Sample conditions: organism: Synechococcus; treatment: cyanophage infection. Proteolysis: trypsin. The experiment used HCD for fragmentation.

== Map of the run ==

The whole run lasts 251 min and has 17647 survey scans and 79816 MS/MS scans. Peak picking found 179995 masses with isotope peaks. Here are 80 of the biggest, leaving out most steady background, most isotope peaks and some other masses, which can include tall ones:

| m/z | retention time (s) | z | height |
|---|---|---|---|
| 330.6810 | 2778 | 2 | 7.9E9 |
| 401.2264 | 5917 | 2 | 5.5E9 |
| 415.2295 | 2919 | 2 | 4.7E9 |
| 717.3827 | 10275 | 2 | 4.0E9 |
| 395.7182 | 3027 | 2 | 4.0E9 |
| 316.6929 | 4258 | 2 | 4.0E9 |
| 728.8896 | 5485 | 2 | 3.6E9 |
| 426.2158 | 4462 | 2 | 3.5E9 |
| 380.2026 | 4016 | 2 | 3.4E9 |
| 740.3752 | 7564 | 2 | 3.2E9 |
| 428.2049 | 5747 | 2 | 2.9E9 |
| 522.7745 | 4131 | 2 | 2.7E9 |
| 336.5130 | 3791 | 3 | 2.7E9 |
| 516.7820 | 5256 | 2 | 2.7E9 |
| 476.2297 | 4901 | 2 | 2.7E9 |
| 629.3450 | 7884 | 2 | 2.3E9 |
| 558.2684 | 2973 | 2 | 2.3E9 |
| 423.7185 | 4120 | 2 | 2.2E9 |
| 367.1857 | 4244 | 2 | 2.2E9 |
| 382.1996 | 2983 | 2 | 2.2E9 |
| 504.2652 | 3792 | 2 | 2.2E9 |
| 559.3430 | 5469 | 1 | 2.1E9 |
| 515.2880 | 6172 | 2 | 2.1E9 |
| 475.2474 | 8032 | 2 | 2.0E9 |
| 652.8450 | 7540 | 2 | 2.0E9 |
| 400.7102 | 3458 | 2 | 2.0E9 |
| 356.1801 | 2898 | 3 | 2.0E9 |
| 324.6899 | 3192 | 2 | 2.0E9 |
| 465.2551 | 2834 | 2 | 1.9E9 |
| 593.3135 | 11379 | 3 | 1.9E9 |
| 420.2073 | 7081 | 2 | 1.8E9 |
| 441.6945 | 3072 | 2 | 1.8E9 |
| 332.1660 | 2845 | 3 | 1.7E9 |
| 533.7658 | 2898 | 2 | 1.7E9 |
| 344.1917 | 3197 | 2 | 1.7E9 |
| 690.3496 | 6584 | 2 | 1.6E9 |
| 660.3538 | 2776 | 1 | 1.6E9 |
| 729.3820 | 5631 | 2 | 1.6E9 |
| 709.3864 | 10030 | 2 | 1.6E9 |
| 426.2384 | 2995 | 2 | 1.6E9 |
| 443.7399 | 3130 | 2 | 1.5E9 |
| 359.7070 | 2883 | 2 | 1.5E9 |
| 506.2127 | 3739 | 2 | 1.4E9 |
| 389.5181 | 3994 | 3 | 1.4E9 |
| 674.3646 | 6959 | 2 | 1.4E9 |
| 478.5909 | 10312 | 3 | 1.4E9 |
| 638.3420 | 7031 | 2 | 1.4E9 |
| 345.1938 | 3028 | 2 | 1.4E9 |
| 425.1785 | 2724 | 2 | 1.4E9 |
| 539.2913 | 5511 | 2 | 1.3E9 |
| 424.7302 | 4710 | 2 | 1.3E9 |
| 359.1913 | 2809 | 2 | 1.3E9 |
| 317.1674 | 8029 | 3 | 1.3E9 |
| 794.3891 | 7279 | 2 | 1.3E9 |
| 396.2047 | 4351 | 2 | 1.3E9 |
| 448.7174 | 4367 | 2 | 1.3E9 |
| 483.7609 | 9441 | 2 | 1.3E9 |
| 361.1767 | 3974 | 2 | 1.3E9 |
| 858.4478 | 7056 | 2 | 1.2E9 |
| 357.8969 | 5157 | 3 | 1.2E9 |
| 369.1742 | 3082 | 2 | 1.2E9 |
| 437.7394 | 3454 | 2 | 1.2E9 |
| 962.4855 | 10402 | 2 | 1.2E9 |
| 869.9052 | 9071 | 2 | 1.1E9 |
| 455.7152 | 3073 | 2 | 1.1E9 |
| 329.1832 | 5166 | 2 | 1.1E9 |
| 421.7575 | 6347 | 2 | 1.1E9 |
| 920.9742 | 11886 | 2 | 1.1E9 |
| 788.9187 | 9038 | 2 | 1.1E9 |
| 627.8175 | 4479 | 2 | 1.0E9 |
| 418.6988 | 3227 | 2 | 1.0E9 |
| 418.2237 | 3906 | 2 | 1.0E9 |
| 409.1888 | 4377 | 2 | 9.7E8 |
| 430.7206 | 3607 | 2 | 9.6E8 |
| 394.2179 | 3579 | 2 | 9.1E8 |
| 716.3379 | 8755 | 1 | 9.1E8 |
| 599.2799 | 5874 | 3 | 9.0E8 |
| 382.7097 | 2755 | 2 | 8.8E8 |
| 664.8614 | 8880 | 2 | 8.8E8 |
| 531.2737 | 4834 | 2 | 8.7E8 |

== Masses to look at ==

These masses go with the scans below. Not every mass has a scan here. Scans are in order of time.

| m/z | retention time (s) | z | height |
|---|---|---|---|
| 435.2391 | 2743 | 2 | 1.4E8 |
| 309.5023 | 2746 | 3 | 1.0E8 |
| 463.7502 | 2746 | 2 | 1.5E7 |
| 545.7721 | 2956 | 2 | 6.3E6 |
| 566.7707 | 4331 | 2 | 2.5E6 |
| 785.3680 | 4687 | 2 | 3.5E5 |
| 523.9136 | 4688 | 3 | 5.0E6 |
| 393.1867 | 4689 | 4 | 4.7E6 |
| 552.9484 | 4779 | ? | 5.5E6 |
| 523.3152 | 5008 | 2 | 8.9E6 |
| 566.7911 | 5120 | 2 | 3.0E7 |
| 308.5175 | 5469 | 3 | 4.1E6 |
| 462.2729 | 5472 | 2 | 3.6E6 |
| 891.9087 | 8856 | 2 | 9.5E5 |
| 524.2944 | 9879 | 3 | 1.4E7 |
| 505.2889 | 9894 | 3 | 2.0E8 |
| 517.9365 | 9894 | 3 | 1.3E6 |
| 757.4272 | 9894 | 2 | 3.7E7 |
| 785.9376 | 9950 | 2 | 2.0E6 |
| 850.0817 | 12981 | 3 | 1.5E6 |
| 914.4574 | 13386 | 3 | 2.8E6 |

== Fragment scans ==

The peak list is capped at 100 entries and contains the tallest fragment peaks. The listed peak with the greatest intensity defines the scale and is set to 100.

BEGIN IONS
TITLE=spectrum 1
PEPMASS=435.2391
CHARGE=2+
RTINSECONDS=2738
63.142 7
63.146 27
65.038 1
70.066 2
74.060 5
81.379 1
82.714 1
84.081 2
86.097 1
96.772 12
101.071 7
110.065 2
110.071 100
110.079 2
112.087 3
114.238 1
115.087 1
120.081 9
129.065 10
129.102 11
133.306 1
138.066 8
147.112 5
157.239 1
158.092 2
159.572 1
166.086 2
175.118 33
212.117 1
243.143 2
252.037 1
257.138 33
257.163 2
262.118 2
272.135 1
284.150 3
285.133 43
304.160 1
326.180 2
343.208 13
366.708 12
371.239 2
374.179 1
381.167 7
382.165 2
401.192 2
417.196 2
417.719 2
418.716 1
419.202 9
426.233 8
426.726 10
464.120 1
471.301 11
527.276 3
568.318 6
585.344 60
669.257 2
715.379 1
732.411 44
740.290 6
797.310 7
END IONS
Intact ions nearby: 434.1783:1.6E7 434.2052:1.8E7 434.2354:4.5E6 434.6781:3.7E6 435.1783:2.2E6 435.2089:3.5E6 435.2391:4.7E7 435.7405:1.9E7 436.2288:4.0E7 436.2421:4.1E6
Annotated peaks: 70.066 P immonium; 84.081 K-NH3 immonium; 110.071 H immonium; 112.087 R-NH3 immonium; 120.081 F immonium; 158.092 y1-NH3; 175.118 y1; 243.143 int(NK); 257.138 a2; 262.118 int(FN); 285.133 b2; 326.180 y3-NH3; 343.208 y3; 366.708 y6²⁺; 381.167 b3-H2O; 426.233 precursor-H2O²⁺; 426.726 precursor-NH3²⁺; 471.301 y4; 568.318 y5-NH3; 585.344 y5; 715.379 y6-NH3; 732.411 y6
Possible identities:
- HFNKPAR | 0.99

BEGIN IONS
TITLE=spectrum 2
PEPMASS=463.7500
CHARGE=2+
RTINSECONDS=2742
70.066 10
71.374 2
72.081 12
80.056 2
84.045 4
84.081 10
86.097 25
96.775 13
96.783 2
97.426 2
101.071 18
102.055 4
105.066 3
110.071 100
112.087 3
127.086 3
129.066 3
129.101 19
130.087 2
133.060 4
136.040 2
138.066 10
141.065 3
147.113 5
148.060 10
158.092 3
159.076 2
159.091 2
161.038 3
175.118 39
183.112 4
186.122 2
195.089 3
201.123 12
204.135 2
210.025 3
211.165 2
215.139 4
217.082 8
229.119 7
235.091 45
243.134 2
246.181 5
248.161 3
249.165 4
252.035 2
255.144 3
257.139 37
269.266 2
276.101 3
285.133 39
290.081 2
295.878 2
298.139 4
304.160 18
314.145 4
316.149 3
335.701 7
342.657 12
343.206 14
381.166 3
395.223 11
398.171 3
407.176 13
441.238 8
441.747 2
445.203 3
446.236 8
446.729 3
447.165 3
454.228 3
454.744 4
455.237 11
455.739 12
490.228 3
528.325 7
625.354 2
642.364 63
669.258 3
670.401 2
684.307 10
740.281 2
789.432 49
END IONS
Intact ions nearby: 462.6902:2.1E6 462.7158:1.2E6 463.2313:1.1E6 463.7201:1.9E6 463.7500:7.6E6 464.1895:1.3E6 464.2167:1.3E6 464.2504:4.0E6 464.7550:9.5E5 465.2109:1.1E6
Relative to scan 1, this peptide measures about 57.02 Da heavier. Shared peaks include that scan's b2, y1 and y3. Shifted by that mass, divided by the ion's charge: scan 1's y4 to 528.325, y5 to 642.364, y6 to 789.432, y6²⁺ to 395.223.
Annotated peaks: 70.066 P immonium; 110.071 H immonium; 112.087 R-NH3 immonium; 158.092 y1-NH3; 175.118 y1; 257.139 a2; 285.133 b2; 343.206 y3; 381.166 b3-H2O; 395.223 y6²⁺; 454.744 precursor-H2O²⁺; 455.237 precursor-NH3²⁺; 455.739 precursor-NH3²⁺ M+1; 528.325 y4; 642.364 y5; 789.432 y6
Possible identities:
- HFNK[Carbamidomethyl]PAR | 0.90

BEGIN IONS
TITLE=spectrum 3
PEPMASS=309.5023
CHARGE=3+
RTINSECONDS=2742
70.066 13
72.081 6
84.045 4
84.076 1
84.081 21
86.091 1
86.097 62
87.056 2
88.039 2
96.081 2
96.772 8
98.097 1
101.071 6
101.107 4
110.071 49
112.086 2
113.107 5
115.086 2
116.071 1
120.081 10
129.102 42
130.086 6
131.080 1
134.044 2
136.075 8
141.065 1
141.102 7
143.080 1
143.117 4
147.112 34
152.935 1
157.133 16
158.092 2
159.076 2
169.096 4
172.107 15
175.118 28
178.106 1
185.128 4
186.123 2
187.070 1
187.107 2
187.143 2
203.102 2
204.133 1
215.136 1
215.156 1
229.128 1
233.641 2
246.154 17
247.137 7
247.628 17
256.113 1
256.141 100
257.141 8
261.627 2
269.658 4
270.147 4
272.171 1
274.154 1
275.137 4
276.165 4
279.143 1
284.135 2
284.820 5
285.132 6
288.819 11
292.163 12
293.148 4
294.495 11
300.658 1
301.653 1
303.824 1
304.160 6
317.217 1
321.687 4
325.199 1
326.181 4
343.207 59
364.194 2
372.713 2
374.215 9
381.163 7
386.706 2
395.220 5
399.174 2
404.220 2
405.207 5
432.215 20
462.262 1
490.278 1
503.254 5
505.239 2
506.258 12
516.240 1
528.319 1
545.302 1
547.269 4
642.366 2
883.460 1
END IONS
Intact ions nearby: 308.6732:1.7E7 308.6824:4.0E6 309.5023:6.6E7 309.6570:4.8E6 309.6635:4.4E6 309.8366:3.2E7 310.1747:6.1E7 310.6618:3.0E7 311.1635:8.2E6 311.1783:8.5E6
Same neutral mass as scan 2, at another charge and at about the same time. The peaks in common include that scan's b2, y1, y3, y4, y5 and y6²⁺.
Annotated peaks: 70.066 P immonium; 87.056 N immonium; 110.071 H immonium; 112.086 R-NH3 immonium; 120.081 F immonium; 158.092 y1-NH3; 172.107 y3²⁺; 175.118 y1; 229.128 y2-NH3; 246.154 y2; 257.141 a2; 284.135 b4-NH3²⁺; 285.132 b2; 303.824 precursor-NH3³⁺; 321.687 y5²⁺; 325.199 y3-H2O; 326.181 y3-NH3; 343.207 y3; 381.163 b3-H2O; 386.706 y6-NH3²⁺; 395.220 y6²⁺; 399.174 b3; 528.319 y4; 642.366 y5
Possible identities:
- HFNK[Carbamidomethyl]PAR | 0.90

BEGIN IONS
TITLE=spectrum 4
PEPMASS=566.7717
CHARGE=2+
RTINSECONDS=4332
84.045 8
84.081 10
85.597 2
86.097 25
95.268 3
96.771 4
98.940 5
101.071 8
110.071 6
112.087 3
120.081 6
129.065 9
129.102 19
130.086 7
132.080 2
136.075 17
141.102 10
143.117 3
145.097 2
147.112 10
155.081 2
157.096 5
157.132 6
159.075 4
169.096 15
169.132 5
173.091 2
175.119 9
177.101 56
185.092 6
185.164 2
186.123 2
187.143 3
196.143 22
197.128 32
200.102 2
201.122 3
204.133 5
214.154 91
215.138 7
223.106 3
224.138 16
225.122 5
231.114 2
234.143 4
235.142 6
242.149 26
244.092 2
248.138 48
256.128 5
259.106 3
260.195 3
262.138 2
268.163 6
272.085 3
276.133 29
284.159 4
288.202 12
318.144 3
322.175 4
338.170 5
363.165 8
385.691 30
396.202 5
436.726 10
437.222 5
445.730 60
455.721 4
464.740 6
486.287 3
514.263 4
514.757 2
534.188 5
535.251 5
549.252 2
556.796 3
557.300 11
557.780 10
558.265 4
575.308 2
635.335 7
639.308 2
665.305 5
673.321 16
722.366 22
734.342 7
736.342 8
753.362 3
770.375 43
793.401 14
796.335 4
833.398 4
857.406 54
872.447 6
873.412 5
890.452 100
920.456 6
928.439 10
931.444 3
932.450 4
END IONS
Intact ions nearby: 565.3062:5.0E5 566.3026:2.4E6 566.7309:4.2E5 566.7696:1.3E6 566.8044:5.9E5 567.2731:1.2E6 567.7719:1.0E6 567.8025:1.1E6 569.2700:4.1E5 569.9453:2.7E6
Annotated peaks: 84.045 E-H2O immonium; 101.071 Q immonium; 112.087 R-NH3 immonium; 120.081 F immonium; 175.119 y1; 177.101 a1; 248.138 a2; 256.128 int(ASP); 276.133 b2; 363.165 b3; 385.691 y7²⁺; 455.721 y9-H2O²⁺; 673.321 y6; 770.375 y7; 857.406 y8; 928.439 y9
Possible identities:
- [Carbamidomethyl]-FASPPSQGER | 0.85
- none of these | 0.15

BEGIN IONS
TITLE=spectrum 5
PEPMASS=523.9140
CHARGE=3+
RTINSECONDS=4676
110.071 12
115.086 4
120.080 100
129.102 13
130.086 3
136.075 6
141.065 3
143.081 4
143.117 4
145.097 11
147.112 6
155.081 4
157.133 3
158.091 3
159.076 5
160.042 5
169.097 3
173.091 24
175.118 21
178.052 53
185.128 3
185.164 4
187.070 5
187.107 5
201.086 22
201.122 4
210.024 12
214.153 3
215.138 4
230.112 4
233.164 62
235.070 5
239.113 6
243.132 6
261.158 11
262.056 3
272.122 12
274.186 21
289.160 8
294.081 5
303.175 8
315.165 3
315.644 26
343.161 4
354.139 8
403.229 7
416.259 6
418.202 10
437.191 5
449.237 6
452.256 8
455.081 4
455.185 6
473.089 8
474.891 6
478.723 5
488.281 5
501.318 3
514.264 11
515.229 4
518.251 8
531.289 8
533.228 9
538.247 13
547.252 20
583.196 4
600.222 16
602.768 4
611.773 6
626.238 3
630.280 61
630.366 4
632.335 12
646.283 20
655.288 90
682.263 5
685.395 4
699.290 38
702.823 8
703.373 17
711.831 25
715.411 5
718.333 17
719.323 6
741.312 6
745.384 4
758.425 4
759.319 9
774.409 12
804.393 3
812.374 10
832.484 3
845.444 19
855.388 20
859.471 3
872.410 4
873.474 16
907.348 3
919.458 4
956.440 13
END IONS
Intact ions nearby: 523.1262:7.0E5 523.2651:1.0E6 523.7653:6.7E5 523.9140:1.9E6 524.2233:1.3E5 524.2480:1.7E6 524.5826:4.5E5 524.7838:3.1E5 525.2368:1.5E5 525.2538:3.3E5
Annotated peaks: 110.071 H immonium; 120.080 F immonium; 158.091 y1-NH3; 173.091 int(AE-CO); 175.118 y1; 201.086 int(AE); 201.122 int(LS); 233.164 a2; 239.113 int(HT); 261.158 b2; 274.186 y2; 354.139 int(SEH); 403.229 y3; 455.185 int(SEHT); 474.891 y12³⁺; 478.723 y8²⁺; 518.251 y4; 538.247 y9-H2O²⁺; 547.252 y9²⁺; 602.768 y10-H2O²⁺; 611.773 y10²⁺; 646.283 y11-H2O²⁺; 655.288 y11²⁺; 702.823 y12-H2O²⁺; 711.831 y12²⁺; 718.333 y6; 855.388 y7; 956.440 y8
Possible identities:
- FLSEHTHAEDEVR | 0.99

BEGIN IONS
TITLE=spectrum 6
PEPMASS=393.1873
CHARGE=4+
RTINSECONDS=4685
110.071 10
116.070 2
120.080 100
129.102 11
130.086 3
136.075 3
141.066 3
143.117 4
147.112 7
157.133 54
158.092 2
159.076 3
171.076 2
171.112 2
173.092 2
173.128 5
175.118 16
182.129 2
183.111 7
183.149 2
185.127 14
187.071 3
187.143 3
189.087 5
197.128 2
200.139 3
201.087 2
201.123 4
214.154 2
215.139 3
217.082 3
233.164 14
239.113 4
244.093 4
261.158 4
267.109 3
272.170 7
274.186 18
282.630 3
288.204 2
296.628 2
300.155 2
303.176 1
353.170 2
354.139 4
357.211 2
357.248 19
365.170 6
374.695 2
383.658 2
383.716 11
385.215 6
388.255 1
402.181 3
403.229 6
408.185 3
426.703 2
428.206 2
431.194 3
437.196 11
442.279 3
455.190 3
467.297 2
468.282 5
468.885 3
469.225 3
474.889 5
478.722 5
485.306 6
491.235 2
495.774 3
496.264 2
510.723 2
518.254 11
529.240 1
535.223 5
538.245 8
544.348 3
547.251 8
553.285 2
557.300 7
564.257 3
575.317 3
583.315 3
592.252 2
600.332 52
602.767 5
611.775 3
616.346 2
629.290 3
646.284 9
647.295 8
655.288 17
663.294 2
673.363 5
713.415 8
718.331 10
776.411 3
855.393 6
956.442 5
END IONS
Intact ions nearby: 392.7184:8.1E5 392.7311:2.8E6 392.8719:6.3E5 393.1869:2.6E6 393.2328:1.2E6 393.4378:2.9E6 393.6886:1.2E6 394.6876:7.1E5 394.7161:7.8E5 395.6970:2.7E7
The same neutral mass as scan 5, at another charge and at about the same time. The peaks in common include that scan's y6, y7, y8, y8²⁺, y9²⁺, y10²⁺, y11²⁺ and y12³⁺.
Annotated peaks: 110.071 H immonium; 120.080 F immonium; 158.092 y1-NH3; 173.092 int(AE-CO); 173.128 int(LS-CO); 175.118 y1; 183.111 int(LS-H2O); 189.087 int(SE-CO); 201.087 int(AE); 201.123 int(LS); 217.082 int(SE); 233.164 a2; 239.113 int(HT); 261.158 b2; 267.109 int(EH); 274.186 y2; 354.139 int(SEH); 365.170 y9³⁺; 385.215 y3-H2O; 403.229 y3; 408.185 y10³⁺; 426.703 b7²⁺; 437.196 y11³⁺; 455.190 int(SEHT); 474.889 y12³⁺; 478.722 y8²⁺; 518.254 y4; 538.245 y9-H2O²⁺; 547.251 y9²⁺; 602.767 y10-H2O²⁺; 611.775 y10²⁺; 629.290 y5-H2O; 646.284 y11-H2O²⁺; 647.295 y5; 655.288 y11²⁺; 718.331 y6; 855.393 y7; 956.442 y8
Possible identities:
- FLSEHTHAEDEVR | 0.99
Probable second peptide in the scan: ALDQPLK/2 at m/z 392.73, with 147.112 y1; 185.127 b2; 300.155 b3; 357.248 y3; 485.306 y4; 600.332 y5; 713.415 y6

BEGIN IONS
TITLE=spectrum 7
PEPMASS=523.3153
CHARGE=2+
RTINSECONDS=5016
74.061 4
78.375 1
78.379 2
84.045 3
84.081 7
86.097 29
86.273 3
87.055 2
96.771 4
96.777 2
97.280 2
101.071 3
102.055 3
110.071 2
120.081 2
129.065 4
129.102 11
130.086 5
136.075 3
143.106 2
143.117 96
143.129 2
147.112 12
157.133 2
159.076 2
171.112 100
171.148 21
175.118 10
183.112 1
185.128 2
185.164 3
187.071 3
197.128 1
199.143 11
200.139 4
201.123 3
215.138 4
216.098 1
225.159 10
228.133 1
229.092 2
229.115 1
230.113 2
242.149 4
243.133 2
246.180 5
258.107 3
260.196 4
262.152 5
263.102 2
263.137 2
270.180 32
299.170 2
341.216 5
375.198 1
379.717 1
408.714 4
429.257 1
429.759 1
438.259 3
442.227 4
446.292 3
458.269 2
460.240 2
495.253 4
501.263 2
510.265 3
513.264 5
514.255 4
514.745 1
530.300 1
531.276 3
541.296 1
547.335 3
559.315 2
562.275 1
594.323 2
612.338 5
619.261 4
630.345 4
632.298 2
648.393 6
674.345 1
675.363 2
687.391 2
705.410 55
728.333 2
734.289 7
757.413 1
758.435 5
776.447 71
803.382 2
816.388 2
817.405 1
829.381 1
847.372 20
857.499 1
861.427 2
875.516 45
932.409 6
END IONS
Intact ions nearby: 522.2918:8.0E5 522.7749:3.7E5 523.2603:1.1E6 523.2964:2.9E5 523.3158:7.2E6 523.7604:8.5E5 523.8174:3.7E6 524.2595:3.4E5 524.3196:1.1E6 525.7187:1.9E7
Annotated peaks: 74.061 T immonium; 84.081 K-NH3 immonium; 101.071 int(AG-CO); 129.065 int(AG); 129.102 y1-H2O; 130.086 y1-NH3; 143.117 a2; 147.112 y1; 159.076 int(GT); 171.112 b2; 171.148 int(VV-CO); 183.112 int(TV-H2O); 199.143 int(VV); 201.123 int(TV); 228.133 int(VAG); 230.113 int(AGT); 246.180 y2; 270.180 b3; 341.216 b4; 379.717 y8-H2O²⁺; 429.257 y9-H2O²⁺; 438.259 y9²⁺; 446.292 y4; 648.393 y6; 705.410 y7; 758.435 y8-H2O; 776.447 y8; 857.499 y9-H2O; 875.516 y9
Possible identities:
- AVVAGTTTVVK | 0.99

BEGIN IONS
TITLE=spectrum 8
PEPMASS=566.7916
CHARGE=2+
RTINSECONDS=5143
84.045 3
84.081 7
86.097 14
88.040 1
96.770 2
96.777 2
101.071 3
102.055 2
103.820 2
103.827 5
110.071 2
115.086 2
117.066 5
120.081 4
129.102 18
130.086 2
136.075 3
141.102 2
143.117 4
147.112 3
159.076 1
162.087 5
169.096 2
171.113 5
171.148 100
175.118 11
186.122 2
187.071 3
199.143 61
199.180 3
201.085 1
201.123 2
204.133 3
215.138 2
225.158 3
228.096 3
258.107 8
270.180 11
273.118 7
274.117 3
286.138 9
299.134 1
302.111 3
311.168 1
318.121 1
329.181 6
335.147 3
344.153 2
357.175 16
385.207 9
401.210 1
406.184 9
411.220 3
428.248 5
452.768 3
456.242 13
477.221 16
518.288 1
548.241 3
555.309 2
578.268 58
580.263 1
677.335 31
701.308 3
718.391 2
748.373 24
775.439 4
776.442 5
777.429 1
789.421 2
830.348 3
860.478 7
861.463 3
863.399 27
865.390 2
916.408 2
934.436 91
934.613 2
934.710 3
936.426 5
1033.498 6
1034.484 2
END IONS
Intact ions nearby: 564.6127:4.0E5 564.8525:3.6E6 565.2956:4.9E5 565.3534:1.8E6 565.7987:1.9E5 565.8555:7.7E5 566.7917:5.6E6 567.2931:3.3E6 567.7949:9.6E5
Annotated peaks: 88.040 D immonium; 143.117 int(VA-CO); 159.076 int(AD-CO); 171.113 int(VA); 171.148 a2; 175.118 y1; 187.071 int(AD); 199.143 b2; 201.123 int(VT); 258.107 int(ADA); 270.180 b3; 286.138 int(VAD); 318.121 y2-NH3; 335.147 y2; 357.175 int(VADA); 385.207 b4; 406.184 y3; 428.248 a5; 456.242 b5; 477.221 y4; 555.309 b6; 578.268 y5; 677.335 y6; 748.373 y7; 863.399 y8; 934.436 y9; 1033.498 y10
Possible identities:
- VVADAVTAAC[Carbamidomethyl]R | 0.99

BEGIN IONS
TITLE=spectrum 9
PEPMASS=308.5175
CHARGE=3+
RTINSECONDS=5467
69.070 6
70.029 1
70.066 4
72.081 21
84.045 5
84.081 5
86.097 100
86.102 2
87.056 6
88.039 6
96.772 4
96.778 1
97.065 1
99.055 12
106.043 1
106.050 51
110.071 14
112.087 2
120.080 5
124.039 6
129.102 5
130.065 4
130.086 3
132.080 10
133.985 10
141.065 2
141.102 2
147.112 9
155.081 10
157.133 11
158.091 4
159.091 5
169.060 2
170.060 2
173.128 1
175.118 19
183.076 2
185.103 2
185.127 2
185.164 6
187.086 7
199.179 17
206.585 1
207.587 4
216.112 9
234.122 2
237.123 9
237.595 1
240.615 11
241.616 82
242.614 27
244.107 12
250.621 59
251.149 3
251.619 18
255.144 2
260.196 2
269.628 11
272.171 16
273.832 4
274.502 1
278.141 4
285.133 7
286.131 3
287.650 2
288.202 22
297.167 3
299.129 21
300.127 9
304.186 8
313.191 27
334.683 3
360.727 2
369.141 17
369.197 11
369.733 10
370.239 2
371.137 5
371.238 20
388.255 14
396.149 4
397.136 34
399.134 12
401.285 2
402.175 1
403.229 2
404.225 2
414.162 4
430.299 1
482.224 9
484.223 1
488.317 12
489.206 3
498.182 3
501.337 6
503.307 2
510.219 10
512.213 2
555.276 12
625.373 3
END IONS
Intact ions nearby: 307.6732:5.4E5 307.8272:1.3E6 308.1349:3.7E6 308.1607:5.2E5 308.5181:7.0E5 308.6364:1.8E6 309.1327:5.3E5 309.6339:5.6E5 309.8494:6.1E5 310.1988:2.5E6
Annotated peaks: 86.097 L/I immonium; 87.056 a1; 110.071 H immonium; 112.087 R-NH3 immonium; 158.091 a2; 169.060 b2-NH3; 175.118 y1; 288.202 y2; 304.186 y5-H2O²⁺; 313.191 y5²⁺; 360.727 y6-H2O²⁺; 369.733 y6²⁺; 401.285 y3; 488.317 y4; 625.373 y5
Possible identities:
- NAIHSLIR | 0.90

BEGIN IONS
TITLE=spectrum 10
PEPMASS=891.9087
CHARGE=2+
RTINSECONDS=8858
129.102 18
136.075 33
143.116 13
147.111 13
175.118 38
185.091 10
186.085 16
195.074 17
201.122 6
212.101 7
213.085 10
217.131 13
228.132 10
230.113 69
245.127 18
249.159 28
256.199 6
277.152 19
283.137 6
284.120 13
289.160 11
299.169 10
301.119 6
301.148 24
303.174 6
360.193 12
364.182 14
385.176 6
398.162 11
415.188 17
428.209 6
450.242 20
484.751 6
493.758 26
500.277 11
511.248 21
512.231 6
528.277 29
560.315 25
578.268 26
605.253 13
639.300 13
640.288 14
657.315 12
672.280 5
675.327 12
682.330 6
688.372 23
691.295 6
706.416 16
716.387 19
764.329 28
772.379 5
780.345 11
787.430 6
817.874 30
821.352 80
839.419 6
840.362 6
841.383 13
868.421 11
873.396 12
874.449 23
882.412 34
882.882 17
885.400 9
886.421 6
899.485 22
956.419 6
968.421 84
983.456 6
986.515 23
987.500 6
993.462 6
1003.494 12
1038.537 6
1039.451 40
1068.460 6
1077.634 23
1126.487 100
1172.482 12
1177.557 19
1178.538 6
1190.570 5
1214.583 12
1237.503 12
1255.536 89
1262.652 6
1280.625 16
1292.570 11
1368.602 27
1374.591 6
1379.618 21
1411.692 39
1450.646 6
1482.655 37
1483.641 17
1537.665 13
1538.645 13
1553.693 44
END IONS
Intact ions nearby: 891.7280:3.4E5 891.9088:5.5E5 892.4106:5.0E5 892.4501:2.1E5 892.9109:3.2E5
Annotated peaks: 175.118 y1; 186.085 int(AN); 212.101 b2-H2O; 213.085 b2-NH3; 228.132 int(NL); 230.113 b2; 283.137 b3-H2O; 284.120 b3-NH3; 289.160 y2; 299.169 int(ANL); 301.148 b3; 360.193 y3; 398.162 b4-NH3; 415.188 b4; 428.209 int(ANLE); 500.277 a5; 511.248 b5-NH3; 528.277 b5; 578.268 y5; 639.300 b6-H2O; 640.288 b6-NH3; 657.315 b6; 764.329 y7; 821.352 y8; 841.383 y16²⁺; 968.421 y9; 1039.451 y10; 1126.487 y11; 1237.503 y12-H2O; 1255.536 y12; 1292.570 b13; 1368.602 y13; 1482.655 y14; 1553.693 y15
Possible identities:
- TQANLESAFGGESMANR | 0.99

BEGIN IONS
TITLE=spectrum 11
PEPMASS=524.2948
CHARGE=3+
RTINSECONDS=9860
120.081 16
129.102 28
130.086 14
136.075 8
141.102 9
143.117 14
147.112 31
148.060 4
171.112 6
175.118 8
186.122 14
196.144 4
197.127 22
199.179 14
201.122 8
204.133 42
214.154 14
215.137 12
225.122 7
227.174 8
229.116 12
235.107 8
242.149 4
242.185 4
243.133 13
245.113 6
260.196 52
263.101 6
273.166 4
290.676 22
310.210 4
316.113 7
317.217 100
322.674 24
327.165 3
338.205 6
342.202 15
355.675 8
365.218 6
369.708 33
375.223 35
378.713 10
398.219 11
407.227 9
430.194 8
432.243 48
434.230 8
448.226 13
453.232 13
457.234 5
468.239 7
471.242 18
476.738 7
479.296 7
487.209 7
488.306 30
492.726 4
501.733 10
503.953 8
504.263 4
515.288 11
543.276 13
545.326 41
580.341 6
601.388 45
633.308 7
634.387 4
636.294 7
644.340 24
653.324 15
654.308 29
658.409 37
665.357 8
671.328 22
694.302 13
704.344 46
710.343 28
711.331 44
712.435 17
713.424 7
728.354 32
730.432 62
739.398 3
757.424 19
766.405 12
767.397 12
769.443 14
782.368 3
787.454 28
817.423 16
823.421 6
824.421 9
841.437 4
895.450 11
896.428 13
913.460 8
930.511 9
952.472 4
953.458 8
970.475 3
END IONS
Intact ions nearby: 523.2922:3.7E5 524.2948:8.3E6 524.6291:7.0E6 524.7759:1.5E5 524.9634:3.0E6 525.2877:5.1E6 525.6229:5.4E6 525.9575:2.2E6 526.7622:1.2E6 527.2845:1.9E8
Annotated peaks: 129.102 y1-H2O; 130.086 y1-NH3; 147.112 y1; 214.154 a2; 225.122 b2-NH3; 242.149 b2; 242.185 y2-H2O; 260.196 y2; 327.165 b5-H2O²⁺; 342.202 int(LID); 355.675 b6-H2O²⁺; 375.223 y3; 430.194 int(KDE[Carbamidomethyl]); 468.239 b4-NH3; 471.242 int(ELID); 476.738 b8-H2O²⁺; 487.209 int(KDE[Carbamidomethyl]G); 488.306 y4; 543.276 int(IKDE[Carbamidomethyl]); 601.388 y5; 653.324 b5-H2O; 654.308 b5-NH3; 665.357 y11²⁺; 671.328 b5; 710.343 b6-H2O; 711.331 b6-NH3; 728.354 b6; 730.432 y6; 823.421 b7-H2O; 841.437 b7; 952.472 b8-H2O; 953.458 b8-NH3; 970.475 b8
Possible identities:
- QIKDE[Carbamidomethyl]GIELIDLK | 0.30
- QIK[Carbamidomethyl]DEGIELIDLK | 0.25
- QIKDEGIELID[Carbamidomethyl]LK | 0.10
- QIKD[Carbamidomethyl]EGIELIDLK | 0.05
- none of these | 0.30

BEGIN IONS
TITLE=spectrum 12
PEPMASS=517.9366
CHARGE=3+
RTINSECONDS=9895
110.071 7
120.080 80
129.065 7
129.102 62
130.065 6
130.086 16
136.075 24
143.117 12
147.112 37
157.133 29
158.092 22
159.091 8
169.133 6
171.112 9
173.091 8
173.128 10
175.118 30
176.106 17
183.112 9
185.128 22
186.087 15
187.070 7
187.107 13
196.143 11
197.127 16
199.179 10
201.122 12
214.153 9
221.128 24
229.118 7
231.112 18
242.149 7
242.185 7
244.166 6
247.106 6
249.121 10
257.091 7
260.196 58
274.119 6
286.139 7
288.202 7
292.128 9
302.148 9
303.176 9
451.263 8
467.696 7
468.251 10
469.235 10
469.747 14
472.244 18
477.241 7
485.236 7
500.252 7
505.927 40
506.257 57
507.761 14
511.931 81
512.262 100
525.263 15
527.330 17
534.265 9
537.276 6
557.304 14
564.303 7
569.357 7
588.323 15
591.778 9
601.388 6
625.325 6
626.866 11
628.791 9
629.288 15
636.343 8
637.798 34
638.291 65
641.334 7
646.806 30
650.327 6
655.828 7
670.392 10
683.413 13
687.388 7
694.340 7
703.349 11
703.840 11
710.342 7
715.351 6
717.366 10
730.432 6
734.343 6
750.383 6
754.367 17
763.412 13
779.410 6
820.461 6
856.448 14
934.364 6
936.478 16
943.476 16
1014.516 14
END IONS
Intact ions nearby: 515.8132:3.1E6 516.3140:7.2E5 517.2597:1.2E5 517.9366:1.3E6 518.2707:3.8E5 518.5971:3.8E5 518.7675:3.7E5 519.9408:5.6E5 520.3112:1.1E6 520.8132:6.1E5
Annotated peaks: 129.102 y1-H2O; 130.086 y1-NH3; 147.112 y1; 214.153 a2; 242.149 b2; 242.185 y2-H2O; 260.196 y2; 467.696 b8-NH3²⁺; 468.251 b4-NH3; 469.747 y8²⁺; 511.931 precursor-H2O³⁺; 512.262 precursor-NH3³⁺; 525.263 y9-H2O²⁺; 534.265 y9²⁺; 591.778 y10²⁺; 601.388 y5; 637.798 b11-H2O²⁺; 638.291 b11-NH3²⁺; 646.806 b11²⁺; 655.828 y11²⁺; 694.340 b12-H2O²⁺; 703.349 b12²⁺; 934.364 b8-NH3
Possible identities:
- QIKDEGIELIDLK plus a calcium ion in place of two protons (+37.947 Da), site not determined | 0.90

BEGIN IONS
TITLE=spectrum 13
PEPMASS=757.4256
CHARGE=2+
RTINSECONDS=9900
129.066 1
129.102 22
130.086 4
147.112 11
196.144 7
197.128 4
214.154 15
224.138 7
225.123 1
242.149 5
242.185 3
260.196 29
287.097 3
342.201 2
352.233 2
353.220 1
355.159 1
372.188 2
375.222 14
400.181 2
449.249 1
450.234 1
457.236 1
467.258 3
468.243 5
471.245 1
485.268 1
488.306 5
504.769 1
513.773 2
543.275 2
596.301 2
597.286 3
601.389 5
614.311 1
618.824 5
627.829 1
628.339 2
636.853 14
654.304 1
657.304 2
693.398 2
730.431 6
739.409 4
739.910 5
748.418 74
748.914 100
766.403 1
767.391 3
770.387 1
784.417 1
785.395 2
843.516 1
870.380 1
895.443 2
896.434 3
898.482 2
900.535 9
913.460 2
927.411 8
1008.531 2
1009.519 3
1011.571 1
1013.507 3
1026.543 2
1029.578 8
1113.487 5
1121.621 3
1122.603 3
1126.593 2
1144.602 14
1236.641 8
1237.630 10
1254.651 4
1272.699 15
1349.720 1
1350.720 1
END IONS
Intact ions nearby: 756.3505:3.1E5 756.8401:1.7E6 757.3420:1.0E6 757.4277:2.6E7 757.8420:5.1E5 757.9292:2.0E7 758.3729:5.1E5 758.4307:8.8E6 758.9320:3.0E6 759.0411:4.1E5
Relative to scan 12, the neutral mass is about 37.95 Da lighter. The peaks in common include that scan's b2, y1, y2 and y5. Moved by the same mass, divided by the ion's charge: scan 12's b11²⁺ to 627.829, y11²⁺ to 636.853.
Annotated peaks: 129.102 y1-H2O; 130.086 y1-NH3; 147.112 y1; 214.154 a2; 224.138 b2-H2O; 225.123 b2-NH3; 242.149 b2; 242.185 y2-H2O; 260.196 y2; 342.201 int(LID); 352.233 b3-H2O; 353.220 b3-NH3; 375.222 y3; 457.236 b8²⁺; 467.258 b4-H2O; 468.243 b4-NH3; 471.245 int(ELID); 485.268 b4; 488.306 y4; 504.769 b9-H2O²⁺; 513.773 b9²⁺; 596.301 b5-H2O; 597.286 b5-NH3; 601.389 y5; 614.311 b5; 618.824 b11-H2O²⁺; 627.829 b11²⁺; 628.339 y11-NH3²⁺; 636.853 y11²⁺; 654.304 b6-NH3; 693.398 y12²⁺; 730.431 y6; 748.418 precursor-H2O²⁺; 748.914 precursor-NH3²⁺; 766.403 b7-H2O; 767.391 b7-NH3; 784.417 b7; 843.516 y7; 895.443 b8-H2O; 896.434 b8-NH3; 900.535 y8; 913.460 b8; 1008.531 b9-H2O; 1009.519 b9-NH3; 1011.571 y9-H2O; 1026.543 b9; 1029.578 y9; 1121.621 b10-H2O; 1122.603 b10-NH3; 1126.593 y10-H2O; 1144.602 y10; 1236.641 b11-H2O; 1237.630 b11-NH3; 1254.651 b11; 1272.699 y11; 1349.720 b12-H2O; 1350.720 b12-NH3
Possible identities:
- QIKDEGIELIDLK | 0.99

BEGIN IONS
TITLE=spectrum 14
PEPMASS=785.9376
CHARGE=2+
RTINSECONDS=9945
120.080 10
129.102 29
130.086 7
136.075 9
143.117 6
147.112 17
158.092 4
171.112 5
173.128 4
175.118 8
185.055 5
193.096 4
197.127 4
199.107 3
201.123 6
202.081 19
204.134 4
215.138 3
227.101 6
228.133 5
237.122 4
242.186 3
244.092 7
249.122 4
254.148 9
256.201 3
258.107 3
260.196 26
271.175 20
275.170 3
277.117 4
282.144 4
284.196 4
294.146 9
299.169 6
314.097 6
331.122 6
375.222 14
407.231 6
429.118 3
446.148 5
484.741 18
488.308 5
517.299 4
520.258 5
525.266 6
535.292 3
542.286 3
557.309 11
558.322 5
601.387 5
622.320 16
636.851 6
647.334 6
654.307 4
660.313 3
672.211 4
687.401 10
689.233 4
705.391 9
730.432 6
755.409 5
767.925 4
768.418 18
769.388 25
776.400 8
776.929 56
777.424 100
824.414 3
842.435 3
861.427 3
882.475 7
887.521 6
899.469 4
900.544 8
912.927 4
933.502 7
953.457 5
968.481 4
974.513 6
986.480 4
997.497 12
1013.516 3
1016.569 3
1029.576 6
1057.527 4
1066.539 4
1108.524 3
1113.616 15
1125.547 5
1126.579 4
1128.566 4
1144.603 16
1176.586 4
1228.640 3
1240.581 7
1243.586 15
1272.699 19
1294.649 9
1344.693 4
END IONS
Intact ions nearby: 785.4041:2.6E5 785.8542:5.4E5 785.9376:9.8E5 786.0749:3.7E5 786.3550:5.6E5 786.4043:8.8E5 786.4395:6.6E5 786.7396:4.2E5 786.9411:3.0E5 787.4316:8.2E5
Compared with scan 13, the neutral mass is about 57.02 Da heavier. Recurring here: scan 13's y4, y5, y6, y8, y9, y10, y11 and y11²⁺. Moved by the same mass: that scan's b2 to 299.169, b4 to 542.286.
Annotated peaks: 129.102 y1-H2O; 130.086 y1-NH3; 143.117 int(GI-CO); 147.112 y1; 158.092 a1; 171.112 int(GI); 242.186 y2-H2O; 260.196 y2; 271.175 a2; 282.144 b2-NH3; 299.169 b2; 375.222 y3; 488.308 y4; 525.266 b4-NH3; 542.286 b4; 601.387 y5; 636.851 y11²⁺; 647.334 b11-H2O²⁺; 654.307 b5-NH3; 730.432 y6; 776.929 precursor-H2O²⁺; 777.424 precursor-NH3²⁺; 824.414 b7-NH3; 900.544 y8; 953.457 b8-NH3; 1029.576 y9; 1066.539 b9-NH3; 1144.603 y10; 1272.699 y11; 1294.649 b11-NH3
Possible identities:
- [Carbamidomethyl]-QIKDEGIELIDLK | 0.50
- none of these | 0.50

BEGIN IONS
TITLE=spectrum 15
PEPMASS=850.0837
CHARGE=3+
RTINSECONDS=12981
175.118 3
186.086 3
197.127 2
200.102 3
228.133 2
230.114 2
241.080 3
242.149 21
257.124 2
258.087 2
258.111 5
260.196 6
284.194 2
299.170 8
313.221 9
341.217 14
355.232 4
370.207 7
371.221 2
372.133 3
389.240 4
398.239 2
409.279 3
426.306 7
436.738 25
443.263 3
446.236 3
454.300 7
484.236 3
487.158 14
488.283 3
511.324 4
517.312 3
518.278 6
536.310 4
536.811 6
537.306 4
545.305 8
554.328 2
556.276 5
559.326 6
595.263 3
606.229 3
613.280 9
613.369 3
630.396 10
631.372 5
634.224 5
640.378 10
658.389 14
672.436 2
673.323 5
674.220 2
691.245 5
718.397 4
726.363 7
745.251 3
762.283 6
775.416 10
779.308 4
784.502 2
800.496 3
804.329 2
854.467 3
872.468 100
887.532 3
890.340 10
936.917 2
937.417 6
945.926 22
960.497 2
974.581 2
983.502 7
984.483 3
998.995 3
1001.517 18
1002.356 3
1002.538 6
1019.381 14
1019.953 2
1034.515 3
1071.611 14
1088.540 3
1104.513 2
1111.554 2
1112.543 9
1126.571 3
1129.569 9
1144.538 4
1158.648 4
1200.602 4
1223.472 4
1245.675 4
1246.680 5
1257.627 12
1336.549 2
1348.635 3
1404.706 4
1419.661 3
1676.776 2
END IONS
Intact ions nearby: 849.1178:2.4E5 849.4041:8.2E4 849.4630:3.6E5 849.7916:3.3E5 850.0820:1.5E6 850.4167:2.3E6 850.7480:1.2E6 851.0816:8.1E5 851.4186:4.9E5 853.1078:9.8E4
Annotated peaks: 200.102 int(AQ); 242.149 b3; 257.124 int(GAQ); 258.087 int(PC[Carbamidomethyl]); 260.196 y2; 284.194 int(LAV); 313.221 a4; 341.217 b4; 372.133 int(PC[Carbamidomethyl]N); 389.240 y3; 426.306 a5; 436.738 y8²⁺; 454.300 b5; 484.236 int(PGSLE); 487.158 int(PC[Carbamidomethyl]ND); 511.324 b6; 518.278 y4; 613.280 int(PGSLEE); 630.396 a7; 634.224 int(PC[Carbamidomethyl]NDF); 640.378 b7-H2O; 658.389 b7; 691.245 int(PC[Carbamidomethyl]NDFG); 718.397 y6; 775.416 y7; 854.467 y8-H2O; 872.468 y8; 936.917 y17-H2O²⁺; 937.417 y17-NH3²⁺; 945.926 y17²⁺; 983.502 y9-H2O; 984.483 y9-NH3; 1001.517 y9; 1104.513 y20²⁺; 1111.554 y10-H2O; 1112.543 y10-NH3; 1129.569 y10; 1144.538 b11; 1200.602 y11; 1257.627 y12; 1348.635 b13; 1404.706 y13; 1419.661 b14; 1676.776 b16
Possible identities:
- GLAVLGFPC[Carbamidomethyl]NDFGAQEPGSLEEIK | 0.99

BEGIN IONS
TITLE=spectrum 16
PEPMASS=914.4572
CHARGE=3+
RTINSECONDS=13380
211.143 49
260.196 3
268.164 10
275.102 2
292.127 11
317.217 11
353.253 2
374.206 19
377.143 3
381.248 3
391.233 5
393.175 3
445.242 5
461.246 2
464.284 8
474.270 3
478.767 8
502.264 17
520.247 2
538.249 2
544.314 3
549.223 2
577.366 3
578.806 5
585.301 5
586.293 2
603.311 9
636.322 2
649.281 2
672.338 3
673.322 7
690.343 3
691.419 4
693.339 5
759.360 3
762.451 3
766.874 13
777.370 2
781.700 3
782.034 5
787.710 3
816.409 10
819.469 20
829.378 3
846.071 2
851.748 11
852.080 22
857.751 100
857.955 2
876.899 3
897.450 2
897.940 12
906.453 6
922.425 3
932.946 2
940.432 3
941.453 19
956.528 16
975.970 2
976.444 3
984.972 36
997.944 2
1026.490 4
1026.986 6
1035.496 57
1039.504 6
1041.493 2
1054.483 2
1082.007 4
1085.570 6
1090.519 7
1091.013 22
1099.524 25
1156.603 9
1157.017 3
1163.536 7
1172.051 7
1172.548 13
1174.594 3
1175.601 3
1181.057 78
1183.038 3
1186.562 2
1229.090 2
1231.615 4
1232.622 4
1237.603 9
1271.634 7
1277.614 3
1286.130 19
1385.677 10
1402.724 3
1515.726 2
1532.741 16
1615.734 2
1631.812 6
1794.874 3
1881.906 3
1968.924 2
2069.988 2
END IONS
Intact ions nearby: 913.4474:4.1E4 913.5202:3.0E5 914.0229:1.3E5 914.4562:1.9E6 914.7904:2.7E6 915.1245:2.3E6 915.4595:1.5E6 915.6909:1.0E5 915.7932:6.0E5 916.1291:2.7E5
Annotated peaks: 211.143 int(PI); 260.196 y2; 268.164 b3; 292.127 int(YQ); 317.217 y3; 353.253 a4; 374.206 int(PIY); 377.143 int(FND); 381.248 b4; 393.175 int(YQT); 464.284 y4; 478.767 y9²⁺; 502.264 int(PIYQ); 544.314 b5; 577.366 y5; 578.806 y11²⁺; 603.311 int(PIYQT); 636.322 y12²⁺; 690.343 int(PIYQTS); 693.339 y13²⁺; 762.451 y7; 766.874 y14²⁺; 816.409 y15²⁺; 819.469 y8; 857.751 y23³⁺; 897.940 y16²⁺; 932.946 y17-NH3²⁺; 941.453 y17²⁺; 956.528 y9; 975.970 y18-H2O²⁺; 984.972 y18²⁺; 1026.490 y19-H2O²⁺; 1026.986 y19-NH3²⁺; 1035.496 y19²⁺; 1085.570 y10; 1090.519 y20-H2O²⁺; 1091.013 y20-NH3²⁺; 1099.524 y20²⁺; 1156.603 y11; 1172.051 y21-H2O²⁺; 1172.548 y21-NH3²⁺; 1181.057 y21²⁺; 1229.090 y22-NH3²⁺; 1237.603 y22²⁺; 1271.634 y12; 1277.614 y23-NH3²⁺; 1286.130 y23²⁺; 1385.677 y13; 1515.726 y14-NH3; 1532.741 y14; 1631.812 y15; 1794.874 y16; 1881.906 y17; 1968.924 y18; 2069.988 y19
Possible identities:
- AVPIYQTSSYVFNDAEHGANLFGLK | 0.99

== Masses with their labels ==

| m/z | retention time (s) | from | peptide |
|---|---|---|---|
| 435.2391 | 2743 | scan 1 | HFNKPAR |
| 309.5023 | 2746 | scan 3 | HFNK[Carbamidomethyl]PAR |
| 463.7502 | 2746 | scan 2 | HFNK[Carbamidomethyl]PAR |
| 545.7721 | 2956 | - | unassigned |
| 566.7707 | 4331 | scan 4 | [Carbamidomethyl]-FASPPSQGER |
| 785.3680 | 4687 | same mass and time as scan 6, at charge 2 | FLSEHTHAEDEVR |
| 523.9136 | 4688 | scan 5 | FLSEHTHAEDEVR |
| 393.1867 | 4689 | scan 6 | FLSEHTHAEDEVR |
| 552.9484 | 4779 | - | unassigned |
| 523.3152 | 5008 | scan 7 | AVVAGTTTVVK |
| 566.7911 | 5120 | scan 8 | VVADAVTAAC[Carbamidomethyl]R |
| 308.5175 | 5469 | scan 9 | NAIHSLIR |
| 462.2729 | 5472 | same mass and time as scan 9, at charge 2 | NAIHSLIR |
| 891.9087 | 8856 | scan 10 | TQANLESAFGGESMANR |
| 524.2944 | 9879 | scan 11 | QIKDE[Carbamidomethyl]GIELIDLK (only a guess) |
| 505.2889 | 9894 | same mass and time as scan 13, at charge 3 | QIKDEGIELIDLK |
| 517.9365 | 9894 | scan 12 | QIKDEGIELIDLK, carrying a calcium ion in place of two protons (+37.947 Da) at an undetermined site |
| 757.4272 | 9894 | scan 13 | QIKDEGIELIDLK |
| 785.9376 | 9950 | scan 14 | [Carbamidomethyl]-QIKDEGIELIDLK (uncertain) |
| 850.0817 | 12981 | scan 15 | GLAVLGFPC[Carbamidomethyl]NDFGAQEPGSLEEIK |
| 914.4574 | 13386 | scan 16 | AVPIYQTSSYVFNDAEHGANLFGLK |